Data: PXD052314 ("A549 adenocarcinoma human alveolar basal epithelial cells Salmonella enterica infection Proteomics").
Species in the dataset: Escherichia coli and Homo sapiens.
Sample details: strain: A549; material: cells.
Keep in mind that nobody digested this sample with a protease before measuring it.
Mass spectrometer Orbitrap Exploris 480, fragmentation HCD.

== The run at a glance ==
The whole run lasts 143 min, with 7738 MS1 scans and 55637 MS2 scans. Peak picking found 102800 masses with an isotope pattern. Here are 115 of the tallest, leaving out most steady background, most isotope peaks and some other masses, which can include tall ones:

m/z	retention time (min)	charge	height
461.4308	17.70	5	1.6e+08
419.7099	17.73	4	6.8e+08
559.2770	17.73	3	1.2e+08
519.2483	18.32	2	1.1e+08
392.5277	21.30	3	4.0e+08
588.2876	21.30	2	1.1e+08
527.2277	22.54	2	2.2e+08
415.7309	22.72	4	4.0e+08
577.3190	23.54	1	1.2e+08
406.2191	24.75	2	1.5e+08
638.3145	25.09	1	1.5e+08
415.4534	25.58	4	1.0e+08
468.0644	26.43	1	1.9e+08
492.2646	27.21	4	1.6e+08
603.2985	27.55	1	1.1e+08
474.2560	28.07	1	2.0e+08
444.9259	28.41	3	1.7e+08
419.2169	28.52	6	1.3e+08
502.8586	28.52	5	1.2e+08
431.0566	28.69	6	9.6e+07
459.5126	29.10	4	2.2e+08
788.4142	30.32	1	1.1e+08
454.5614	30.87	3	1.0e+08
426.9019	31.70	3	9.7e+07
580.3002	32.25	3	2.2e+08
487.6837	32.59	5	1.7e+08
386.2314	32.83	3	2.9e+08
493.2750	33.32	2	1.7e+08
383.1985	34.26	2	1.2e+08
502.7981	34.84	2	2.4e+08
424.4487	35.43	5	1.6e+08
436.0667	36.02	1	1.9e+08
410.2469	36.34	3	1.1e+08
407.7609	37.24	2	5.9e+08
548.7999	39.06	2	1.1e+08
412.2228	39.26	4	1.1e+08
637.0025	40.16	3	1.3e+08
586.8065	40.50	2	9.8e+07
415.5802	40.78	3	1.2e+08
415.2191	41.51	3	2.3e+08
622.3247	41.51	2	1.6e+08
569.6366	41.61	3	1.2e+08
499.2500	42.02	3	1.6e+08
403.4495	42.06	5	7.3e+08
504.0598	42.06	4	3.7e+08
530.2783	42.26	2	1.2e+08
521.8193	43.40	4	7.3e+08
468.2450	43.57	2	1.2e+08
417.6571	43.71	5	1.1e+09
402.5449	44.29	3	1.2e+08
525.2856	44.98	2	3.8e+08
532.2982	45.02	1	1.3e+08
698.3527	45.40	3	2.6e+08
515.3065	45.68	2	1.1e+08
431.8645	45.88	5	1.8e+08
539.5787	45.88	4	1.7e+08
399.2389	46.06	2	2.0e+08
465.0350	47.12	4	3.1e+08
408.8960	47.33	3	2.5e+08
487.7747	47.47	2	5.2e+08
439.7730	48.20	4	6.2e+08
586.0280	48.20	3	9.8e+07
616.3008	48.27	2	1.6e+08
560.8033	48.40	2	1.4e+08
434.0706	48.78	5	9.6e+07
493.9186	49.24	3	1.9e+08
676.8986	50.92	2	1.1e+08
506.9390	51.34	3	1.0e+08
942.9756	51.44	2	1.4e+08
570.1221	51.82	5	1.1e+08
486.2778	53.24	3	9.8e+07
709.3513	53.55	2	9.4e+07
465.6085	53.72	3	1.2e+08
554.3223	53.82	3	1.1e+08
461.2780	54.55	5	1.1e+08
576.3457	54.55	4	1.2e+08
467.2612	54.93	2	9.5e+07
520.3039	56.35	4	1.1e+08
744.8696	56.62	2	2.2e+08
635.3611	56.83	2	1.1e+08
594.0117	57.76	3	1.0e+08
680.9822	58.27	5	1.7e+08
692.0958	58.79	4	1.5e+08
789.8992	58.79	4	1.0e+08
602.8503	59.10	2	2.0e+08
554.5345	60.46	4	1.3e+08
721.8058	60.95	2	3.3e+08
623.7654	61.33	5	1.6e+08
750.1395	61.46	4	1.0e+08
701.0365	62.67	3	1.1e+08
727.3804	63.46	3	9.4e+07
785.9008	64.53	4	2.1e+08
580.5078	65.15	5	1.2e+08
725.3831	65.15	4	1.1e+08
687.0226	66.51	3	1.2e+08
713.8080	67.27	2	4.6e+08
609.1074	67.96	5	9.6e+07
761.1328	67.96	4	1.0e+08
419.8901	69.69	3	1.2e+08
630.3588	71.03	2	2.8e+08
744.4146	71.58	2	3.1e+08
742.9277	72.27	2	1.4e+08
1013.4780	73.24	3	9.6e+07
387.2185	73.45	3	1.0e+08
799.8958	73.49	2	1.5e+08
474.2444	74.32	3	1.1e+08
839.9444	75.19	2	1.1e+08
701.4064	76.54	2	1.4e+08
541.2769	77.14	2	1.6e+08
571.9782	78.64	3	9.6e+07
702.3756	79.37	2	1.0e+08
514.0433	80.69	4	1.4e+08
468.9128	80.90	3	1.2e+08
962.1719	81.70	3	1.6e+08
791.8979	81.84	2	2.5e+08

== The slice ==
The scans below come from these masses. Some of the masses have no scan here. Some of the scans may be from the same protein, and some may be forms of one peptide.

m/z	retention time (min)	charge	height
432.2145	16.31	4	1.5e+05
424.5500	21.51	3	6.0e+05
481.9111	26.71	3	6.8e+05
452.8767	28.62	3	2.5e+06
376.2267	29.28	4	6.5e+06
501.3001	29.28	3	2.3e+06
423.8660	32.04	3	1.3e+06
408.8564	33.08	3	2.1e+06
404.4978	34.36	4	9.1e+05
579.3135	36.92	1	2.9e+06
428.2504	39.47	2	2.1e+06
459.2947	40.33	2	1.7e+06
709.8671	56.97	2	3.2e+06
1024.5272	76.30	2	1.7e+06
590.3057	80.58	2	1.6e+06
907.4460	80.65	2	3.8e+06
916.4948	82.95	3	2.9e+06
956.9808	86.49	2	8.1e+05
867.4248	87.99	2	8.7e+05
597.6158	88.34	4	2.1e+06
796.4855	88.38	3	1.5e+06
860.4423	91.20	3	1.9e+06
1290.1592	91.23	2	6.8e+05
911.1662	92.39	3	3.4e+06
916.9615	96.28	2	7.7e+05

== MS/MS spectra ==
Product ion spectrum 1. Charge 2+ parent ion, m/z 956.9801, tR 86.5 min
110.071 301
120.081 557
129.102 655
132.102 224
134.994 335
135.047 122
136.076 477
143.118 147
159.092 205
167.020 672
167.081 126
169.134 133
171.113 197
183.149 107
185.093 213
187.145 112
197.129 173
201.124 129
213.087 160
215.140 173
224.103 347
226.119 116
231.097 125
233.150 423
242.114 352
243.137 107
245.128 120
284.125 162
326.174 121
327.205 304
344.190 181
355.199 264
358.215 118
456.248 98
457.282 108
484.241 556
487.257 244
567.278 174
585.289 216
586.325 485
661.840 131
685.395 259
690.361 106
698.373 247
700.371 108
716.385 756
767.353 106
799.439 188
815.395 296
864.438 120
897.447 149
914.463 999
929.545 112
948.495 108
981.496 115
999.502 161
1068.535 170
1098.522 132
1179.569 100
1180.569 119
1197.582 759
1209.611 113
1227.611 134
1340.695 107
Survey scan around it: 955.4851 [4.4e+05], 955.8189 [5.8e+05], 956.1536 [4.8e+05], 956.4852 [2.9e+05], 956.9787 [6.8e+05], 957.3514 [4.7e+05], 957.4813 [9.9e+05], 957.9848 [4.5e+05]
Matches:
1. VPFLEVNDPGEPSGLETL - 99%
Assignments: 120.08 -> immonium F; 132.10 -> y1; 143.12 -> internal-GL-CO; 167.08 -> internal-PS-H2O; 169.13 -> a2; 171.11 -> internal-GL; 185.09 -> internal-PS; 197.13 -> b2; 213.09 -> internal-DP; 215.14 -> y2-H2O; 224.10 -> internal-PSG-H2O; 231.10 -> internal-ET; 233.15 -> y2; 242.11 -> internal-PSG; 243.14 -> internal-LE; 245.13 -> internal-PF; 284.13 -> internal-PGE; 355.20 -> internal-PSGL; 358.22 -> internal-PFL; 456.25 -> internal-LEVN; 457.28 -> b4; 484.24 -> internal-PSGLE; 487.26 -> internal-PFLE; 585.29 -> internal-PSGLET; 586.33 -> b5; 685.40 -> b6; 698.37 -> y7-H2O; 700.37 -> internal-PFLEVN; 716.39 -> y7; 799.44 -> b7; 914.46 -> b8; 981.50 -> y10-H2O; 999.50 -> y10; 1068.54 -> b10; 1179.57 -> b11-H2O; 1180.57 -> b11-H2O 13C; 1197.58 -> b11

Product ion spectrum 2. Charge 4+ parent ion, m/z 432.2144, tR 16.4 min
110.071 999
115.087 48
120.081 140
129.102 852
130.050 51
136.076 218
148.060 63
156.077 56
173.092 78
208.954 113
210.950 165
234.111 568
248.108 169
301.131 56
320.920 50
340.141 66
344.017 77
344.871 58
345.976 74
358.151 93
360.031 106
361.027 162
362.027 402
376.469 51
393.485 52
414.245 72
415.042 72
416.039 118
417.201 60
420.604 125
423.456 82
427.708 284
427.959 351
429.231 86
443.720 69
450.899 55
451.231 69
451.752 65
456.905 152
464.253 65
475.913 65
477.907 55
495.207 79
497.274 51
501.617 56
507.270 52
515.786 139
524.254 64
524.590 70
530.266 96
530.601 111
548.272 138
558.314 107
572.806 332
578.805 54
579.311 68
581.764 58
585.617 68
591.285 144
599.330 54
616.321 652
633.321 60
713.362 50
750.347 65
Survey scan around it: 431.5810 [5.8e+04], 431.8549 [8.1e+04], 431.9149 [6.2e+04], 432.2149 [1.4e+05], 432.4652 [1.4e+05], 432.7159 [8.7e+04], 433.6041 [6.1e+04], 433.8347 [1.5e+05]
Matches:
1. HYGHSNQLRQARAMG - 99%
Assignments: 110.07 -> immonium H; 136.08 -> immonium Y; 248.11 -> b4^2+; 301.13 -> b2; 340.14 -> b3-H2O; 358.15 -> b3; 427.71 -> precursor-H2O^4+; 427.96 -> precursor-NH3^4+; 451.75 -> y8^2+; 456.91 -> y12^3+; 475.91 -> y13^3+; 495.21 -> b4; 507.27 -> y9-NH3^2+; 515.79 -> y9^2+; 530.27 -> y14^3+; 530.60 -> y14^3+ 13C; 572.81 -> y10^2+; 616.32 -> y11^2+; 633.32 -> y6; 713.36 -> y13^2+

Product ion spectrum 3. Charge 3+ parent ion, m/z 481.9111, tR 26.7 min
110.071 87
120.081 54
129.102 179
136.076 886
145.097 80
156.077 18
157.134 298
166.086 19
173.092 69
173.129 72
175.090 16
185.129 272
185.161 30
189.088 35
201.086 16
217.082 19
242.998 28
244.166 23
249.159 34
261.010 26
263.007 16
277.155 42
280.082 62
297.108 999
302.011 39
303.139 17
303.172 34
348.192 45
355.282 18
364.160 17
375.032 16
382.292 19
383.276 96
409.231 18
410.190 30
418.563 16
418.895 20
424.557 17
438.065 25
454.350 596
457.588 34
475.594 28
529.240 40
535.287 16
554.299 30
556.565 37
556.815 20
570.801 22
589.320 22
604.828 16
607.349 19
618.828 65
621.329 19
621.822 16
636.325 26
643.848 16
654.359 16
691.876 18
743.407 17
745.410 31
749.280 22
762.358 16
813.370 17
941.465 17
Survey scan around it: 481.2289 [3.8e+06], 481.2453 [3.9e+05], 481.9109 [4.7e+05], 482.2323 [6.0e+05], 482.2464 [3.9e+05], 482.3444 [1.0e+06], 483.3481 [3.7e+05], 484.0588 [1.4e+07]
Matches:
1. TAMAKKFHPEHF - 90%
Assignments: 110.07 -> immonium H; 120.08 -> immonium F; 145.10 -> a2; 166.09 -> y1; 173.09 -> b2; 529.24 -> y4; 535.29 -> y8^2+; 570.80 -> y9^2+; 636.33 -> y10^2+; 813.37 -> y6; 941.47 -> y7

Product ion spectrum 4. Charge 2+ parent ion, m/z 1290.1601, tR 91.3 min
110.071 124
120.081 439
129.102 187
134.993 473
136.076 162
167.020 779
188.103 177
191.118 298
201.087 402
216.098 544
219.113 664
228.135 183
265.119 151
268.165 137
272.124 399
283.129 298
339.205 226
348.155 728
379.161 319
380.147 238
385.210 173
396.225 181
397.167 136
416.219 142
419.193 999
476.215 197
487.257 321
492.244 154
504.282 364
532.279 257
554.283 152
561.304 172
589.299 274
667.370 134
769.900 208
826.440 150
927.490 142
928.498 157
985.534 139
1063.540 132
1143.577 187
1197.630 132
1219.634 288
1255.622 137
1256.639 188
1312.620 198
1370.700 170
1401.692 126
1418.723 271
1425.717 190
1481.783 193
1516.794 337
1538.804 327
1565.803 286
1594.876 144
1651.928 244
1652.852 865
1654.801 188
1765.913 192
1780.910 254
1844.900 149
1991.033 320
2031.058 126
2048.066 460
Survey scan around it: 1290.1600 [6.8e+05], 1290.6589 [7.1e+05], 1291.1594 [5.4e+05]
Matches:
1. FAEALGPLQSFQARPDDLLINTY - 99%
Assignments: 120.08 -> immonium F; 136.08 -> immonium Y; 188.10 -> internal-QS-CO; 191.12 -> a2; 201.09 -> internal-AE; 216.10 -> internal-QS; 219.11 -> b2; 228.14 -> internal-IN; 265.12 -> y2-H2O; 268.17 -> internal-LGP; 272.12 -> internal-AEA; 283.13 -> y2; 339.21 -> internal-PLQ; 348.16 -> b3; 379.16 -> y3-H2O; 380.15 -> y3-NH3; 385.21 -> internal-AEAL; 396.23 -> internal-GPLQ; 397.17 -> y3; 419.19 -> b4; 492.24 -> y4-H2O; 504.28 -> a5; 532.28 -> b5; 554.28 -> internal-PDDLL; 561.30 -> a6; 589.30 -> b6; 667.37 -> internal-PDDLLI; 927.49 -> b9; 928.50 -> b9 13C; 1063.54 -> y9; 1143.58 -> b11-H2O; 1219.63 -> y10; 1401.69 -> y12-NH3; 1418.72 -> y12; 1516.79 -> b14; 1565.80 -> y13; 1652.85 -> y14; 1780.91 -> y15; 1991.03 -> y17; 2048.07 -> y18

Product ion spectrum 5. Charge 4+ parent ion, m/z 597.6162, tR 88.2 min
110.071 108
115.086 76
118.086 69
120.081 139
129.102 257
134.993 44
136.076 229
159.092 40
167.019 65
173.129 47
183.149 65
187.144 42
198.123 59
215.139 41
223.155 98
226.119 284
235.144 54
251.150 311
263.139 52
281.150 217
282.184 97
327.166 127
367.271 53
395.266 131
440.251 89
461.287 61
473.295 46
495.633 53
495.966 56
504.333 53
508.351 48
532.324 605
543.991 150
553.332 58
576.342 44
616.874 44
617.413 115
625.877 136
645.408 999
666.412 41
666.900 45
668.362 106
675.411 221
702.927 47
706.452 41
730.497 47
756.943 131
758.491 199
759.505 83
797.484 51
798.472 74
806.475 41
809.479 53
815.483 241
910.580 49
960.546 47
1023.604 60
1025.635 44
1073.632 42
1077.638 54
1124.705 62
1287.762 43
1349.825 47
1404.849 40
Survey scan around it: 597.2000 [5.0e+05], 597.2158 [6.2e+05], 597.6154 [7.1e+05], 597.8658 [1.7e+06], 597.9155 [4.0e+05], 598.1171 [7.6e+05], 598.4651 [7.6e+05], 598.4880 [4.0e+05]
Matches:
1. HLPLALLPQTLLDQKVKVVYV - 99%
Assignments: 110.07 -> immonium H; 118.09 -> y1; 136.08 -> immonium Y; 187.14 -> internal-TL-CO; 198.12 -> internal-PQ-CO; 215.14 -> internal-TL; 223.16 -> a2; 226.12 -> internal-PQ; 251.15 -> b2; 263.14 -> y2-H2O; 281.15 -> y2; 282.18 -> internal-PLA; 327.17 -> internal-PQT; 395.27 -> internal-LPLA; 440.25 -> internal-LPQT; 461.29 -> b4; 473.30 -> y8-NH3^2+; 504.33 -> a5; 508.35 -> internal-PLALL; 532.32 -> b5; 543.99 -> y14^3+; 553.33 -> internal-PQTLL; 617.41 -> a6; 645.41 -> b6; 668.36 -> internal-PQTLLD; 702.93 -> y12^2+; 706.45 -> y6; 730.50 -> a7; 758.49 -> b7; 806.48 -> y14-H2O^2+; 815.48 -> y14^2+; 1077.64 -> y9; 1404.85 -> y12

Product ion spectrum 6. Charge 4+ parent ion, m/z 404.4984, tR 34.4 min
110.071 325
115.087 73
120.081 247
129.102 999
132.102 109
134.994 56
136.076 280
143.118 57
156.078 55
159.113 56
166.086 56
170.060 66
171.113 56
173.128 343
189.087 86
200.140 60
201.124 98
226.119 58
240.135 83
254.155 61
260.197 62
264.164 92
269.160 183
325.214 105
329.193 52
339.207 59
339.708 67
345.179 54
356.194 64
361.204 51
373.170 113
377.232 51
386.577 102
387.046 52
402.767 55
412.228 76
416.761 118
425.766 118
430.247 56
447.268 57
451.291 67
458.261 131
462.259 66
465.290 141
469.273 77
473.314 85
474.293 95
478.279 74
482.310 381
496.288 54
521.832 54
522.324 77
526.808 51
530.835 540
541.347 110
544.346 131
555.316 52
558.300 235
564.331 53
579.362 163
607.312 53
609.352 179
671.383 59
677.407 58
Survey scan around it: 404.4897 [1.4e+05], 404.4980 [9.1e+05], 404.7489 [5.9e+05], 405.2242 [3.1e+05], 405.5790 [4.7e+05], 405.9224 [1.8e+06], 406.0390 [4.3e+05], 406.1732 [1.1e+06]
Matches:
1. LKDTPPPRLIKSHL - 90%
Assignments: 110.07 -> immonium H; 132.10 -> y1; 269.16 -> y2; 339.21 -> b3-H2O; 345.18 -> internal-KDT; 356.19 -> y3; 386.58 -> y10^3+; 458.26 -> b4; 482.31 -> y8^2+; 521.83 -> y9-H2O^2+; 522.32 -> y9-NH3^2+; 530.84 -> y9^2+; 555.32 -> b5; 579.36 -> y10^2+

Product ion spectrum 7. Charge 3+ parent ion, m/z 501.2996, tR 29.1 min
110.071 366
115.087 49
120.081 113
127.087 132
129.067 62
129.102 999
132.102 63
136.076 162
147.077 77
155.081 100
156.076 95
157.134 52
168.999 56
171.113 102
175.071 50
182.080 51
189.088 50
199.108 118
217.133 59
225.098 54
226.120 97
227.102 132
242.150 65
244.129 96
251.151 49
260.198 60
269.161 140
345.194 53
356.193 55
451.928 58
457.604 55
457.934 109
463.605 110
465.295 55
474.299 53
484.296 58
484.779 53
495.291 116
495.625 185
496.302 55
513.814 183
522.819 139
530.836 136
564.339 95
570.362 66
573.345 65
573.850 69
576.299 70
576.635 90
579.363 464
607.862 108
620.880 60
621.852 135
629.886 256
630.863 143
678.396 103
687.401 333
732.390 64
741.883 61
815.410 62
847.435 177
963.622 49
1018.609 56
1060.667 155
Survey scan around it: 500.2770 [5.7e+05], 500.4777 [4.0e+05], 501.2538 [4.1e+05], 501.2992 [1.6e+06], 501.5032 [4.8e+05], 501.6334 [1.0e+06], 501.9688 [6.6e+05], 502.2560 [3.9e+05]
Against scan 6, this peptide measures about 113.09 Da lighter. The peaks in common include that scan's y1, y2, y3, y9^2+ and y10^2+.
Matches:
1. KDTPPPRLIKSHL - 99%
Assignments: 110.07 -> immonium H; 132.10 -> y1; 171.11 -> internal-TP-CO; 199.11 -> internal-TP; 225.10 -> internal-SH; 226.12 -> b2-H2O; 227.10 -> b2-NH3; 244.13 -> b2; 251.15 -> y2-H2O; 269.16 -> y2; 356.19 -> y3; 495.63 -> precursor-NH3^3+; 530.84 -> y9^2+; 570.36 -> y10-H2O^2+; 573.85 -> b10^2+; 579.36 -> y10^2+; 620.88 -> y11-H2O^2+; 629.89 -> y11^2+; 678.40 -> y12-H2O^2+; 687.40 -> y12^2+; 1018.61 -> b9; 1060.67 -> y9

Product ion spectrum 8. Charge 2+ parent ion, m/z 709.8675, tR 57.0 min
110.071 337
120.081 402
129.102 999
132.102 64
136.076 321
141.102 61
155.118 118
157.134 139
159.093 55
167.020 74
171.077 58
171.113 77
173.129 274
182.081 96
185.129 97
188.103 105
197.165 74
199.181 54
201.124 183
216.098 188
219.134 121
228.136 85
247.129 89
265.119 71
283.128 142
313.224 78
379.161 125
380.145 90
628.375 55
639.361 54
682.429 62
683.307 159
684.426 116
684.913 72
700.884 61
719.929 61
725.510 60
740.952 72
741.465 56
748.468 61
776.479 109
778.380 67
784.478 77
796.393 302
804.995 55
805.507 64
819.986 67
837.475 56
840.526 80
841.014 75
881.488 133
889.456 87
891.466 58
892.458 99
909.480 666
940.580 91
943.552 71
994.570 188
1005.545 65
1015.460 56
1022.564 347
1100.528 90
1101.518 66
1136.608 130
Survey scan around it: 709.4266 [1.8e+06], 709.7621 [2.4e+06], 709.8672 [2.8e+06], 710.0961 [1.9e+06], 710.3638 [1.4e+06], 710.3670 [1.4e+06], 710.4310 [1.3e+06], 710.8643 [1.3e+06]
Matches:
1. QARPDDLLINTY - 99%
Assignments: 136.08 -> immonium Y; 182.08 -> y1; 265.12 -> y2-H2O; 283.13 -> y2; 379.16 -> y3-H2O; 380.15 -> y3-NH3; 683.31 -> b6; 778.38 -> b7-H2O; 796.39 -> b7; 881.49 -> a8; 891.47 -> b8-H2O; 892.46 -> b8-NH3; 909.48 -> b8; 994.57 -> a9; 1005.55 -> b9-NH3; 1022.56 -> b9; 1136.61 -> b10

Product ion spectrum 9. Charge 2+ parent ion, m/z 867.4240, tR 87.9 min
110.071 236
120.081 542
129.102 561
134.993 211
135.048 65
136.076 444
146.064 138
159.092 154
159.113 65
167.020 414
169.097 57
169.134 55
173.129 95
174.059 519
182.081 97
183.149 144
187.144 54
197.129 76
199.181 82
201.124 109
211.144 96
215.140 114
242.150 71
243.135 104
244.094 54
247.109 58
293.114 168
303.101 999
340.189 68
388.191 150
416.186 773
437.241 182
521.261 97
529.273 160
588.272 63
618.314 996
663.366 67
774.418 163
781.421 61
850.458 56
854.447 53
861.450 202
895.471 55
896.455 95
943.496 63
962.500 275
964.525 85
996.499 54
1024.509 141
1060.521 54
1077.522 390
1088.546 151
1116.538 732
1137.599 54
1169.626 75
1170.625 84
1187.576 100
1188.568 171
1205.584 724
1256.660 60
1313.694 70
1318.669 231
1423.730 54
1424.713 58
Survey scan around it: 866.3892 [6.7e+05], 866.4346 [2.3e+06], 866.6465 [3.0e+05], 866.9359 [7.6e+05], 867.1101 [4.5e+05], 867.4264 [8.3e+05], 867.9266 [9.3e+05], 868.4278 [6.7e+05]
Matches:
1. (+42.01)-MELIQDTSRPPLEY - 99%
Assignments: 136.08 -> immonium Y; 146.06 -> a1; 174.06 -> b1; 182.08 -> y1; 183.15 -> internal-PL-CO; 211.14 -> internal-PL; 215.14 -> internal-EL-CO; 242.15 -> internal-IQ; 243.14 -> internal-EL; 244.09 -> internal-QD; 293.11 -> y2-H2O; 303.10 -> b2; 340.19 -> internal-PLE; 388.19 -> a3; 416.19 -> b3; 437.24 -> internal-PPLE; 521.26 -> y4; 529.27 -> b4; 618.31 -> y5; 774.42 -> y6; 861.45 -> y7; 962.50 -> y8; 1077.52 -> y9; 1088.55 -> a9; 1116.54 -> b9; 1187.58 -> y10-H2O; 1205.58 -> y10; 1318.67 -> y11; 1423.73 -> b12

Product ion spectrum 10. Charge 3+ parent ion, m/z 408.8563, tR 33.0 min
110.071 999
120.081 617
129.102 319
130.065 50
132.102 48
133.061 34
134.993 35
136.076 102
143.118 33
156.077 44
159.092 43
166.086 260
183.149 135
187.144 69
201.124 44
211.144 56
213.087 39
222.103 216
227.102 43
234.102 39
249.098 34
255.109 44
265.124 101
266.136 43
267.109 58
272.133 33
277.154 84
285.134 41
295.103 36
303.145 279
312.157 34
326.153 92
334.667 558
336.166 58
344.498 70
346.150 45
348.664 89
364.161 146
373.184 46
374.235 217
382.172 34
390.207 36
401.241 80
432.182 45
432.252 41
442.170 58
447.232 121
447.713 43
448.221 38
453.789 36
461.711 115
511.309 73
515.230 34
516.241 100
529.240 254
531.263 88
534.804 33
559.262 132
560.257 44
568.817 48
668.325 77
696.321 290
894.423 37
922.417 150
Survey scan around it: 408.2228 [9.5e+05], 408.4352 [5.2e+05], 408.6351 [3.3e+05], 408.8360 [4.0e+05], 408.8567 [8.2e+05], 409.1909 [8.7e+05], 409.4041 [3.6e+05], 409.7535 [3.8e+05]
Matches:
1. DRTWHPEHF - 99%
Assignments: 110.07 -> immonium H; 120.08 -> immonium F; 159.09 -> immonium W; 166.09 -> y1; 227.10 -> internal-PE; 249.10 -> internal-EH-H2O; 255.11 -> b2-NH3; 265.12 -> y4^2+; 267.11 -> internal-EH; 272.13 -> b2; 285.13 -> y2-H2O; 303.15 -> y2; 346.15 -> internal-HPE-H2O; 348.66 -> b5^2+; 364.16 -> internal-HPE; 373.18 -> b3; 461.71 -> b7^2+; 529.24 -> y4; 559.26 -> b4; 668.33 -> a5; 696.32 -> b5; 894.42 -> a7; 922.42 -> b7

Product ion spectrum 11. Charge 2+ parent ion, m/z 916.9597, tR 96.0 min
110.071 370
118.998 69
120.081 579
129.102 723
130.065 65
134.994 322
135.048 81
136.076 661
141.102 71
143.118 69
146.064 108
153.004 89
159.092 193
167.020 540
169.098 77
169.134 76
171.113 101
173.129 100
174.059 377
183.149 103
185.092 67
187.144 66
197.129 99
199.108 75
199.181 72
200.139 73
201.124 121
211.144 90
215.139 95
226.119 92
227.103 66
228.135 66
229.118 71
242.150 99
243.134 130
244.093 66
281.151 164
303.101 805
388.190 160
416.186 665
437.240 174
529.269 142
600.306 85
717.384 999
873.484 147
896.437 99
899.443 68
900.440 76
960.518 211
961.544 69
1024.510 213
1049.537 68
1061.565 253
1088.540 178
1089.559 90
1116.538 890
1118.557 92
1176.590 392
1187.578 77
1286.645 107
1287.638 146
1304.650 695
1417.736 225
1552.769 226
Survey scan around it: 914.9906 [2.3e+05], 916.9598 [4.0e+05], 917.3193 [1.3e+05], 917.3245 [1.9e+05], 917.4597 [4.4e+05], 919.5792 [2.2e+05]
Compared with scan 9, the neutral mass is about 99.07 Da heavier. Shared peaks include that scan's b1, b2, b3, b4 and b9. Shifted by that mass: that scan's y1 to 281.15 (y2 here), y5 to 717.38 (y6 here), y6 to 873.48 (y7 here), y7 to 960.52 (y8 here), y8 to 1061.57 (y9 here).
Matches:
1. (+42.01)-MELIQDTSRPPLEYV - 99%
Assignments: 136.08 -> immonium Y; 146.06 -> a1; 174.06 -> b1; 183.15 -> internal-PL-CO; 211.14 -> internal-PL; 215.14 -> internal-EL-CO; 242.15 -> internal-IQ; 243.13 -> internal-EL; 244.09 -> internal-QD; 281.15 -> y2; 303.10 -> b2; 388.19 -> a3; 416.19 -> b3; 437.24 -> internal-PPLE; 529.27 -> b4; 600.31 -> internal-PPLEY; 717.38 -> y6; 873.48 -> y7; 960.52 -> y8; 1061.57 -> y9; 1088.54 -> a9; 1116.54 -> b9; 1176.59 -> y10; 1286.65 -> y11-H2O; 1287.64 -> y11-H2O 13C; 1304.65 -> y11; 1417.74 -> y12; 1552.77 -> b13

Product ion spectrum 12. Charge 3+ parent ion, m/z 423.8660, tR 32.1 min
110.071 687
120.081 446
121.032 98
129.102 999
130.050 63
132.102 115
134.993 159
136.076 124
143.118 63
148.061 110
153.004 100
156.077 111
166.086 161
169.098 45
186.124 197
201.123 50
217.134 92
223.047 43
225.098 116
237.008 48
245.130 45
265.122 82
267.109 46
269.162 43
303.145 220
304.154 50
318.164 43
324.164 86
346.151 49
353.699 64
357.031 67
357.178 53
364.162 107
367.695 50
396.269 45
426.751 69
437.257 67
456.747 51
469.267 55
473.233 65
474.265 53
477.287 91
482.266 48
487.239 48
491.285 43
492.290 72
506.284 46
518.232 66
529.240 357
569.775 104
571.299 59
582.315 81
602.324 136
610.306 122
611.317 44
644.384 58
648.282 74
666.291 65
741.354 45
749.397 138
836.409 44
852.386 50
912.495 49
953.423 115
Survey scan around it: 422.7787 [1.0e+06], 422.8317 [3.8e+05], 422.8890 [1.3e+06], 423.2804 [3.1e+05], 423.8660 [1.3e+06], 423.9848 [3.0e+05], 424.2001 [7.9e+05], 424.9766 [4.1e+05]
Matches:
1. MGKTWHPEHF - 99%
Assignments: 110.07 -> immonium H; 120.08 -> immonium F; 166.09 -> y1; 265.12 -> y4^2+; 303.15 -> y2; 346.15 -> internal-HPE-H2O; 364.16 -> internal-HPE; 529.24 -> y4; 569.78 -> y9^2+; 648.28 -> y5-H2O; 666.29 -> y5; 741.35 -> b6; 852.39 -> y6; 953.42 -> y7

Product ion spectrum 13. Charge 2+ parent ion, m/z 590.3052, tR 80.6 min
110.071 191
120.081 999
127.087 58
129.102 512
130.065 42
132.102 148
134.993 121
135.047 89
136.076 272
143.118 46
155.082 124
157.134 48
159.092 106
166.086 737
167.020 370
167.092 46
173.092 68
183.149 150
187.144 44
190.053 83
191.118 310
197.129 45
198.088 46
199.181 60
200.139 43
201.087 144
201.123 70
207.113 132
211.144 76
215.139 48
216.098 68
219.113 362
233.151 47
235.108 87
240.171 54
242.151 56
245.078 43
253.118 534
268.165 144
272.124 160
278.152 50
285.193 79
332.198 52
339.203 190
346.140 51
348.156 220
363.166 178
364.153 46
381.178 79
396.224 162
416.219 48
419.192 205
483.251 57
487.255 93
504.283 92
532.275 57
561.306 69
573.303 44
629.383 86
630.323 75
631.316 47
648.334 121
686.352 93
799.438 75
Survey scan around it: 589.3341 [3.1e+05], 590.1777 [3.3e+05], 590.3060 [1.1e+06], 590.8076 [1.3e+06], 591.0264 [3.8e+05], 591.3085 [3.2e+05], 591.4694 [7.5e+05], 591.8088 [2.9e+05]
Relative to scan 4, this peptide measures about 1399.71 Da lighter. Recurring here: scan 4's b2, b3, b4 and b5.
Matches:
1. FAEALGPLQSF - 99%
Assignments: 120.08 -> immonium F; 127.09 -> internal-GP-CO; 155.08 -> internal-GP; 166.09 -> y1; 167.09 -> y1 13C; 173.09 -> internal-AE-CO; 183.15 -> internal-PL-CO; 191.12 -> a2; 198.09 -> internal-QS-H2O; 201.09 -> internal-AE; 211.14 -> internal-PL; 216.10 -> internal-QS; 219.11 -> b2; 235.11 -> y2-H2O; 242.15 -> internal-LQ; 253.12 -> y2; 268.17 -> internal-LGP; 272.12 -> internal-AEA; 339.20 -> internal-PLQ; 348.16 -> b3; 363.17 -> y3-H2O; 364.15 -> y3-NH3; 381.18 -> y3; 396.22 -> internal-GPLQ; 419.19 -> b4; 504.28 -> a5; 532.28 -> b5; 573.30 -> y5-H2O; 630.32 -> y6-H2O; 648.33 -> y6; 686.35 -> b7; 799.44 -> b8

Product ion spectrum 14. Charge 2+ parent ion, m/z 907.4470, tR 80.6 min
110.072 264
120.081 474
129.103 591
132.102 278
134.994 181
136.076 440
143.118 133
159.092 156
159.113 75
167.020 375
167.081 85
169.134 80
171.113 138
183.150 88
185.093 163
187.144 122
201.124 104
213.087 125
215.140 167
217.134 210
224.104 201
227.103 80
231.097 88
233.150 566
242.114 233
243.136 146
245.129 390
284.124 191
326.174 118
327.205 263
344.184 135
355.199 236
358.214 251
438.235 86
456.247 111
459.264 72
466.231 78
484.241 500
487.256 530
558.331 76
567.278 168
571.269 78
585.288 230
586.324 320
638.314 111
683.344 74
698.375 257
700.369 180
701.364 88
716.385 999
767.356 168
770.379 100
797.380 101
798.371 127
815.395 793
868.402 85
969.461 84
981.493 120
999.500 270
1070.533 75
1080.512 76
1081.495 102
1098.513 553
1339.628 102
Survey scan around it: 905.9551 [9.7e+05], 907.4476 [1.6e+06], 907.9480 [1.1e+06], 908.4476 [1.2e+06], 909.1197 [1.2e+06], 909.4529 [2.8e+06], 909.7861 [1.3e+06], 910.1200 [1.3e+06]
Against scan 1, the neutral mass is about 99.07 Da lighter. Recurring here: that scan's y1, y2, y7 and y10. Moved by the same mass: that scan's b4 to 358.21 (b3 here), b5 to 487.26 (b4 here), b6 to 586.32 (b5 here), b7 to 700.37 (b6 here), b8 to 815.40 (b7 here).
Matches:
1. PFLEVNDPGEPSGLETL - 99%
Assignments: 120.08 -> immonium F; 132.10 -> y1; 143.12 -> internal-GL-CO; 167.08 -> internal-PS-H2O; 171.11 -> internal-GL; 185.09 -> internal-PS; 213.09 -> internal-DP; 215.14 -> y2-H2O; 217.13 -> a2; 224.10 -> internal-PSG-H2O; 227.10 -> internal-EP; 231.10 -> internal-ET; 233.15 -> y2; 242.11 -> internal-PSG; 243.14 -> internal-LE; 245.13 -> b2; 284.12 -> internal-PGE; 344.18 -> y3-H2O; 355.20 -> internal-PSGL; 358.21 -> b3; 456.25 -> internal-LEVN; 459.26 -> a4; 484.24 -> internal-PSGLE; 487.26 -> b4; 558.33 -> a5; 585.29 -> internal-PSGLET; 586.32 -> b5; 683.34 -> b6-NH3; 698.38 -> y7-H2O; 700.37 -> b6; 716.39 -> y7; 797.38 -> b7-H2O; 798.37 -> b7-NH3; 815.40 -> b7; 969.46 -> b9; 981.49 -> y10-H2O; 999.50 -> y10; 1080.51 -> b10-H2O; 1081.50 -> b10-NH3; 1098.51 -> b10; 1339.63 -> b13

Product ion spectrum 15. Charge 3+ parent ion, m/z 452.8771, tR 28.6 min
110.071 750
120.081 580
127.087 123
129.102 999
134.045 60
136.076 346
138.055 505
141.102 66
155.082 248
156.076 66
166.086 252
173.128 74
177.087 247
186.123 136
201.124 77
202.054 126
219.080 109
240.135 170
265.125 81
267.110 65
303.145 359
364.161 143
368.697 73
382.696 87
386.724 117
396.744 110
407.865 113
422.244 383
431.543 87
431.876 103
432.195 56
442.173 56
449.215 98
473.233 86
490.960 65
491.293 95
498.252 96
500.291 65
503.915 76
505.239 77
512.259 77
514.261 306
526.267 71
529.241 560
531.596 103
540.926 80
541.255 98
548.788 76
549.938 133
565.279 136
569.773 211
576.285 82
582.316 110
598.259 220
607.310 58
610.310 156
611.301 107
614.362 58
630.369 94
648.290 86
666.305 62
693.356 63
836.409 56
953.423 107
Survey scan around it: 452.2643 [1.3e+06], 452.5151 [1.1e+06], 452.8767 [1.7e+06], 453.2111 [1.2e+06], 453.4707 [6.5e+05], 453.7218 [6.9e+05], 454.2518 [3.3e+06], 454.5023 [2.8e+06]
Relative to scan 12, this peptide measures about 87.03 Da heavier. Shared peaks include that scan's y1, y2, y4, y4^2+, y5, y7 and y9^2+.
Matches:
1. AM(+15.99)GKTWHPEHF - 99%
Assignments: 110.07 -> immonium H; 120.08 -> immonium F; 155.08 -> b2-CH4SO; 166.09 -> y1; 219.08 -> b2; 265.13 -> y4^2+; 303.15 -> y2; 364.16 -> internal-HPE; 431.54 -> precursor-CH4SO^3+; 431.88 -> precursor-CH4SO^3+ 13C; 432.20 -> y3; 505.24 -> b5; 529.24 -> y4; 541.26 -> y8^2+; 569.77 -> y9^2+; 648.29 -> y5-H2O; 666.31 -> y5; 953.42 -> y7

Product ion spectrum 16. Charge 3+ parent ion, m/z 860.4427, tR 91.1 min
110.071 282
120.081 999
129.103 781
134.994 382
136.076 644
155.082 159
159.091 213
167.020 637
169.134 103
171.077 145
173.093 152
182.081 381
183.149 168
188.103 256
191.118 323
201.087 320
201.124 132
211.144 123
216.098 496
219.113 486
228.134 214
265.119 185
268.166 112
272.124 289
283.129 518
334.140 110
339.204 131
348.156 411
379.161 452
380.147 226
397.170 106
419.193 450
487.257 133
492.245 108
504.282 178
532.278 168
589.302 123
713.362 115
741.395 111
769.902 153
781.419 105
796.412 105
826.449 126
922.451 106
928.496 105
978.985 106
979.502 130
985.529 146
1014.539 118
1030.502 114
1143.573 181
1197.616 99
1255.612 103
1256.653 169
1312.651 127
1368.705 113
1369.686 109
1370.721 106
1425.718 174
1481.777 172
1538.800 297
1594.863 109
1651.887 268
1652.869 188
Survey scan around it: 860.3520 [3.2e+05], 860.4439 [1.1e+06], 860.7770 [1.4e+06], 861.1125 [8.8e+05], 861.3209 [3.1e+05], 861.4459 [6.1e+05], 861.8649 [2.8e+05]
The same neutral mass as scan 4, in a different charge state and at about the same time. Recurring here: scan 4's b2, b3, b4, b5, b6, y2 and y3.
Matches:
1. FAEALGPLQSFQARPDDLLINTY - 99%
Assignments: 120.08 -> immonium F; 136.08 -> immonium Y; 155.08 -> internal-GP; 173.09 -> internal-AE-CO; 182.08 -> y1; 183.15 -> internal-PL-CO; 188.10 -> internal-QS-CO; 191.12 -> a2; 201.09 -> internal-AE; 211.14 -> internal-PL; 216.10 -> internal-QS; 219.11 -> b2; 228.13 -> internal-IN; 265.12 -> y2-H2O; 268.17 -> internal-LGP; 272.12 -> internal-AEA; 283.13 -> y2; 339.20 -> internal-PLQ; 348.16 -> b3; 379.16 -> y3-H2O; 380.15 -> y3-NH3; 397.17 -> y3; 419.19 -> b4; 492.25 -> y4-H2O; 504.28 -> a5; 532.28 -> b5; 589.30 -> b6; 781.42 -> b8-H2O; 922.45 -> b17^2+

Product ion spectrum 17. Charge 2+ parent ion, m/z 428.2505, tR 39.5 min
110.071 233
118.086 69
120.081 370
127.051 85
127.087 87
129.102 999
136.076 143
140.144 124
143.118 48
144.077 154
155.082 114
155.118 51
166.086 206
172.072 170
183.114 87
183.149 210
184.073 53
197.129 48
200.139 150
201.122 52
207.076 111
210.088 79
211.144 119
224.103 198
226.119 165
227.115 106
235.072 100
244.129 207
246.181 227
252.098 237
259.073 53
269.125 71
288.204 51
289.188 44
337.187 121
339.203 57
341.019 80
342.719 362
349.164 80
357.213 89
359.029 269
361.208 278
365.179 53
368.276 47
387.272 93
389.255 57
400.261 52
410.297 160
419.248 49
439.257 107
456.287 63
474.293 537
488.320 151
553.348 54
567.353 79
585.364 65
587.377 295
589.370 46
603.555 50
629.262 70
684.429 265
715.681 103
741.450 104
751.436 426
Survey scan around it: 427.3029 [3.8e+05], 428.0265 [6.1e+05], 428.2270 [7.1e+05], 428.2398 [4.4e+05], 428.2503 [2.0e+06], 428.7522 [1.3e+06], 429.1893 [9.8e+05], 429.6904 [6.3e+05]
Matches:
1. NGPILDKV - 99%
Assignments: 118.09 -> y1; 144.08 -> a2; 172.07 -> b2; 246.18 -> y2; 252.10 -> b3-NH3; 269.13 -> b3; 342.72 -> y6^2+; 357.21 -> internal-LDK; 361.21 -> y3; 365.18 -> b4-NH3; 419.25 -> precursor-H2O^2+; 439.26 -> internal-PILD; 474.29 -> y4; 567.35 -> internal-PILDK; 587.38 -> y5; 684.43 -> y6; 741.45 -> y7

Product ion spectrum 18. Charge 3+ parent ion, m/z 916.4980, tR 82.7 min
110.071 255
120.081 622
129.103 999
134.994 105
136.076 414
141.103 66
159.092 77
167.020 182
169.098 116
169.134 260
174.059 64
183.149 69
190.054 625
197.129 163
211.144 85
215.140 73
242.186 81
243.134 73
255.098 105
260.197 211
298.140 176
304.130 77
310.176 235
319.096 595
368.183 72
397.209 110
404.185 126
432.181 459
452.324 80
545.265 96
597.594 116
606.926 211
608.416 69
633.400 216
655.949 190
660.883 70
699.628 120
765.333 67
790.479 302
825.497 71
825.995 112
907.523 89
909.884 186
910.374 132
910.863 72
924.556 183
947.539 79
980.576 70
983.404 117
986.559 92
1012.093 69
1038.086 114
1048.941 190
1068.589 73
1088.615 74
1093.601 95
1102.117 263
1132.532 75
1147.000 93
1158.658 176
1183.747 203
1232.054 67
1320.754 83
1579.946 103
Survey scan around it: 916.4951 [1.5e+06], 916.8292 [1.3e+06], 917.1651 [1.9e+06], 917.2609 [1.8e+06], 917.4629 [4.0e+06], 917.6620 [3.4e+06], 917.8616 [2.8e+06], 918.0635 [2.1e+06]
Matches:
1. (+42.01)-M(+15.99)ELIQDTSRPPLEYVKGVPLIKY - 90%
Assignments: 136.08 -> immonium Y; 190.05 -> b1; 255.10 -> b2-CH4SO; 310.18 -> y2; 319.10 -> b2; 368.18 -> b3-CH4SO; 404.19 -> a3; 432.18 -> b3; 452.32 -> internal-PLIK; 545.27 -> b4; 633.40 -> y5; 980.58 -> y17^2+; 1038.09 -> y18^2+; 1093.60 -> y19-NH3^2+; 1102.12 -> y19^2+; 1132.53 -> b9; 1158.66 -> y20^2+

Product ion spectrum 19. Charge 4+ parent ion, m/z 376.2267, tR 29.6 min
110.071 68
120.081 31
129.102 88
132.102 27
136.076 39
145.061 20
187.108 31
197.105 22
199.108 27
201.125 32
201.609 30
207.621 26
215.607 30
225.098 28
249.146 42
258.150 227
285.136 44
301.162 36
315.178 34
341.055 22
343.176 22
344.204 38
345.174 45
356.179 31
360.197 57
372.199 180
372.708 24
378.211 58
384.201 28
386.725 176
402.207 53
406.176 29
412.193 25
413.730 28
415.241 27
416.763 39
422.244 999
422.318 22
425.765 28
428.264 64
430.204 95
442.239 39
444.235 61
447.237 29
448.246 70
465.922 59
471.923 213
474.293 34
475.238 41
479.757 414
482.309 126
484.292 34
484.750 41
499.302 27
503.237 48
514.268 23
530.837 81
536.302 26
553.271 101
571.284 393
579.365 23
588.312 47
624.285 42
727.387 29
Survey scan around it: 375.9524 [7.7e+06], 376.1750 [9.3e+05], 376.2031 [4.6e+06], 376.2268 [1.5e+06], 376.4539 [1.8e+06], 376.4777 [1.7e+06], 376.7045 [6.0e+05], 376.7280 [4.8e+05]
The same neutral mass as scan 7, in a different charge state. Shared peaks include that scan's y1, y9^2+ and y10^2+.
Matches:
1. KDTPPPRLIKSHL - 90%
Assignments: 110.07 -> immonium H; 132.10 -> y1; 344.20 -> y12^4+; 345.17 -> b3; 482.31 -> y8^2+; 484.29 -> y4; 530.84 -> y9^2+; 579.37 -> y10^2+
Probably mixed in: SGREIDVRIDRNA, charge 4, m/z 375.95; its peaks: 145.06 -> b2; 301.16 -> b3; 360.20 -> y3; 430.20 -> b4; 588.31 -> y5

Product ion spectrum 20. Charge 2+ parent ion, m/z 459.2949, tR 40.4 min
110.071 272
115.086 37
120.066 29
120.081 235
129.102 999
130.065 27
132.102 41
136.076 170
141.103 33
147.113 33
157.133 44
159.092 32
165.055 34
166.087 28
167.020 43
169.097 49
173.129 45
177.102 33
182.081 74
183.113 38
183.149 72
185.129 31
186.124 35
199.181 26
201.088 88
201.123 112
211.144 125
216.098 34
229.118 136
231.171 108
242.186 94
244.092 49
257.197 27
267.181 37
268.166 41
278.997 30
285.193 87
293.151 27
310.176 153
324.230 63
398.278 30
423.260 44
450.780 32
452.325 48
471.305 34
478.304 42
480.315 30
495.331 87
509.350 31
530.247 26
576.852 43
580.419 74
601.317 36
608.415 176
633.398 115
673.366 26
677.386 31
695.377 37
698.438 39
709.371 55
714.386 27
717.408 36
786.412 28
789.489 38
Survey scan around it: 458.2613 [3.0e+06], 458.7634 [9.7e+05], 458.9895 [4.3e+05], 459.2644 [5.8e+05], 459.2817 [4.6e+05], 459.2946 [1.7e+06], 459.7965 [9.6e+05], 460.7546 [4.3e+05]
Matches:
1. KGVPLIKY - 99%
Assignments: 136.08 -> immonium Y; 169.10 -> b2-NH3; 182.08 -> y1; 183.11 -> b4-NH3^2+; 186.12 -> b2; 257.20 -> a3; 267.18 -> b3-H2O; 268.17 -> b3-NH3; 285.19 -> b3; 293.15 -> y2-NH3; 310.18 -> y2; 324.23 -> internal-PLI; 423.26 -> y3; 450.78 -> precursor-NH3^2+; 452.33 -> internal-PLIK; 478.30 -> b5-NH3; 495.33 -> b5; 580.42 -> a6; 608.42 -> b6; 633.40 -> y5; 789.49 -> y7

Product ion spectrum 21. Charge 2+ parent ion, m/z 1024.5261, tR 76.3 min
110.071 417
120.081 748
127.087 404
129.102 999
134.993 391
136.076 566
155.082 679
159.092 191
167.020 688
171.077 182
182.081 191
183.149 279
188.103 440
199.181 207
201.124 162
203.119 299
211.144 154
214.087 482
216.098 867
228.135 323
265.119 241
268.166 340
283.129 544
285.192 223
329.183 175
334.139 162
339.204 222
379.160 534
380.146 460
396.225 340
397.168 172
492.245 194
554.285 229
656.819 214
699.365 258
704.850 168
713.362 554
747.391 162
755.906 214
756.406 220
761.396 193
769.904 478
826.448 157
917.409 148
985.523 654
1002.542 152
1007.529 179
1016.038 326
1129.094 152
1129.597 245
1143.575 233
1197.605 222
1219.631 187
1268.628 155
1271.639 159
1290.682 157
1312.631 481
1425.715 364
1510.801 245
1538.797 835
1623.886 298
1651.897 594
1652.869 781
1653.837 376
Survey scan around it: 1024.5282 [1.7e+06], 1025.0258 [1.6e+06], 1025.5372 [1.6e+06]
Relative to scan 4, this peptide measures about 531.27 Da lighter. The peaks in common include scan 4's y2 and y10. Moved by the same mass: that scan's b9 to 396.23 (b4 here), b14 to 985.52 (b9 here).
Matches:
1. GPLQSFQARPDDLLINTY - 99%
Assignments: 120.08 -> immonium F; 127.09 -> a2; 136.08 -> immonium Y; 155.08 -> b2; 182.08 -> y1; 183.15 -> internal-PL-CO; 188.10 -> internal-QS-CO; 211.14 -> internal-PL; 216.10 -> internal-QS; 228.14 -> internal-IN; 265.12 -> y2-H2O; 268.17 -> b3; 283.13 -> y2; 329.18 -> internal-LQS; 339.20 -> internal-PLQ; 379.16 -> y3-H2O; 380.15 -> y3-NH3; 396.23 -> b4; 492.25 -> y4-H2O; 554.29 -> internal-PDDLL; 656.82 -> b12^2+; 704.85 -> b13-NH3^2+; 713.36 -> b13^2+; 761.40 -> b14-NH3^2+; 769.90 -> b14^2+; 826.45 -> b15^2+; 985.52 -> b9; 1197.61 -> b11; 1219.63 -> y10; 1290.68 -> y11; 1312.63 -> b12; 1425.72 -> b13; 1510.80 -> a14; 1538.80 -> b14; 1623.89 -> a15; 1651.90 -> b15

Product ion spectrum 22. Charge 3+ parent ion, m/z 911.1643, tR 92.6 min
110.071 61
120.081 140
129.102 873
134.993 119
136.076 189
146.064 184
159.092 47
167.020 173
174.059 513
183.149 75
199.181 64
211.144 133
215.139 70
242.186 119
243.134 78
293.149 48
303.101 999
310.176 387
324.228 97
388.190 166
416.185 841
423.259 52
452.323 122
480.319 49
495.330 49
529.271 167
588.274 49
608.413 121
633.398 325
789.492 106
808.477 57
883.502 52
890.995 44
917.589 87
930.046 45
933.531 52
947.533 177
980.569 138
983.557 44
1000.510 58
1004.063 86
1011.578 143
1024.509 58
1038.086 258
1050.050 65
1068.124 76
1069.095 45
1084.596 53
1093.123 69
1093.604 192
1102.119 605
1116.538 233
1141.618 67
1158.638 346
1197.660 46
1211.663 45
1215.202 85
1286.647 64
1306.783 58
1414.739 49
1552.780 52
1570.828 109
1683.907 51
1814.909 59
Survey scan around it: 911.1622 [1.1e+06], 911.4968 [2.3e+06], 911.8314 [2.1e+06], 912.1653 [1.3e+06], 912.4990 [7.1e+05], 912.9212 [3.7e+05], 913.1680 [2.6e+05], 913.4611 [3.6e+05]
Compared with scan 18, this peptide measures about 16.00 Da lighter. Recurring here: that scan's y2, y5, y17^2+, y18^2+, y19^2+ and y20^2+. Shifted by that mass: that scan's b1 to 174.06, b2 to 303.10, b3 to 416.19, b4 to 529.27, b9 to 1116.54.
Matches:
1. (+42.01)-MELIQDTSRPPLEYVKGVPLIKY - 99%
Assignments: 136.08 -> immonium Y; 146.06 -> a1; 174.06 -> b1; 183.15 -> internal-PL-CO; 211.14 -> internal-PL; 215.14 -> internal-EL-CO; 242.19 -> internal-IK; 243.13 -> internal-EL; 293.15 -> y2-NH3; 303.10 -> b2; 310.18 -> y2; 324.23 -> internal-PLI; 388.19 -> a3; 416.19 -> b3; 423.26 -> y3; 452.32 -> internal-PLIK; 529.27 -> b4; 633.40 -> y5; 789.49 -> y7; 808.48 -> y14^2+; 917.59 -> y8; 930.05 -> y16^2+; 980.57 -> y17^2+; 1000.51 -> b17^2+; 1038.09 -> y18^2+; 1050.05 -> b18^2+; 1093.12 -> y19-H2O^2+; 1093.60 -> y19-NH3^2+; 1102.12 -> y19^2+; 1116.54 -> b9; 1158.64 -> y20^2+; 1211.66 -> b21^2+; 1215.20 -> y21^2+; 1552.78 -> b13; 1814.91 -> b15

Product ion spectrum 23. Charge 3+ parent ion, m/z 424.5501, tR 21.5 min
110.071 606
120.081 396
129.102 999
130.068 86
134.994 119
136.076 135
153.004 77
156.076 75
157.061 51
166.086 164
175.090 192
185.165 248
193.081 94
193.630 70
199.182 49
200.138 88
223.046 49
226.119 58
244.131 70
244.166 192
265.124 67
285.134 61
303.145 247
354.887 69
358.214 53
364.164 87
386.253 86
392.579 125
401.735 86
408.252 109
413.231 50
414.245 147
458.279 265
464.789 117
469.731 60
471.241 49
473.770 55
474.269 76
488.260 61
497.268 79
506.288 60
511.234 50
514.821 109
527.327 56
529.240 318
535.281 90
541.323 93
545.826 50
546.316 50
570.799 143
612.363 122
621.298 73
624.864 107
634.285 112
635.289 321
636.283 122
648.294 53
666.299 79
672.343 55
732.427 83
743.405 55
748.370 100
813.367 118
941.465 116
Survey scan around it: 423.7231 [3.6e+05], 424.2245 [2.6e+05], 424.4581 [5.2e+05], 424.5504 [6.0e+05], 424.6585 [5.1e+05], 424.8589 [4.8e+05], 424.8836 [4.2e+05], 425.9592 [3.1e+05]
Compared with scan 3, this peptide measures about 172.08 Da lighter. Shared peaks include scan 3's y1, y4, y6, y7, y8^2+ and y9^2+.
Matches:
1. MAKKFHPEHF - 99%
Assignments: 110.07 -> immonium H; 120.08 -> immonium F; 166.09 -> y1; 175.09 -> a2; 265.12 -> y4^2+; 285.13 -> y2-H2O; 303.15 -> y2; 364.16 -> internal-HPE; 413.23 -> internal-KFH; 511.23 -> y4-H2O; 529.24 -> y4; 535.28 -> y8^2+; 541.32 -> internal-KKFH; 570.80 -> y9^2+; 648.29 -> y5-H2O; 666.30 -> y5; 743.41 -> b6; 813.37 -> y6; 941.47 -> y7

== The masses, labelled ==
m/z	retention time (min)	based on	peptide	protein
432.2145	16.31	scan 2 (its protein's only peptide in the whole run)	HYGHSNQLRQARAMG	PCYT2 (rests on one peptide)
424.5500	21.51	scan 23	MAKKFHPEHF	PXN
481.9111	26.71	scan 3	TAMAKKFHPEHF	PXN
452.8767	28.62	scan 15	AM(+15.99)GKTWHPEHF	PXN
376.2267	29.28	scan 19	KDTPPPRLIKSHL	SULT1A3
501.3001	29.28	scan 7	KDTPPPRLIKSHL	SULT1A3
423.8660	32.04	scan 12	MGKTWHPEHF	PXN
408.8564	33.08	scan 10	DRTWHPEHF	PXN
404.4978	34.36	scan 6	LKDTPPPRLIKSHL	SULT1A3
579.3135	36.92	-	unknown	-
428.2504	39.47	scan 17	NGPILDKV	PXN
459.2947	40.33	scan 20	KGVPLIKY	SULT1A3 (or a close relative)
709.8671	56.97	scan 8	QARPDDLLINTY	SULT1A3
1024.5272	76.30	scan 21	GPLQSFQARPDDLLINTY	SULT1A3
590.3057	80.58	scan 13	FAEALGPLQSF	SULT1A3 (or a close relative)
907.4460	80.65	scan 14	PFLEVNDPGEPSGLETL	SULT1A3
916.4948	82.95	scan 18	(+42.01)-M(+15.99)ELIQDTSRPPLEYVKGVPLIKY	SULT1A3 (or a close relative)
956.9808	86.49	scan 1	VPFLEVNDPGEPSGLETL	SULT1A3
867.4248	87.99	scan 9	(+42.01)-MELIQDTSRPPLEY	SULT1A3 (or a close relative)
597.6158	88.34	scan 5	HLPLALLPQTLLDQKVKVVYV	SULT1A3 (or a close relative)
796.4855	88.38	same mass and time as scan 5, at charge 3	HLPLALLPQTLLDQKVKVVYV	SULT1A3 (or a close relative)
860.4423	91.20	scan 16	FAEALGPLQSFQARPDDLLINTY	SULT1A3
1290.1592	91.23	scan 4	FAEALGPLQSFQARPDDLLINTY	SULT1A3
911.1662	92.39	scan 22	(+42.01)-MELIQDTSRPPLEYVKGVPLIKY	SULT1A3 (or a close relative)
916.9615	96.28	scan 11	(+42.01)-MELIQDTSRPPLEYV	SULT1A3 (or a close relative)

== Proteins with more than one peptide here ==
- Scans 1, 4, 5, 6, 7, 8, 9, 11, 13, 14, 16, 18, 19, 20, 21 and 22: 13 peptides of Sulfotransferase 1A3 (SULT1A3, P0DMM9). These scans cover residues 1-46 and 79-128 of its 295 residues. 6 of the peptides could also come from a close relative.
- Scans 3, 10, 12, 15, 17 and 23: 6 peptides of Paxillin (PXN, P49023). These scans cover residues 372-382, 421-428, 433-441 and 548-559 of its 591 residues.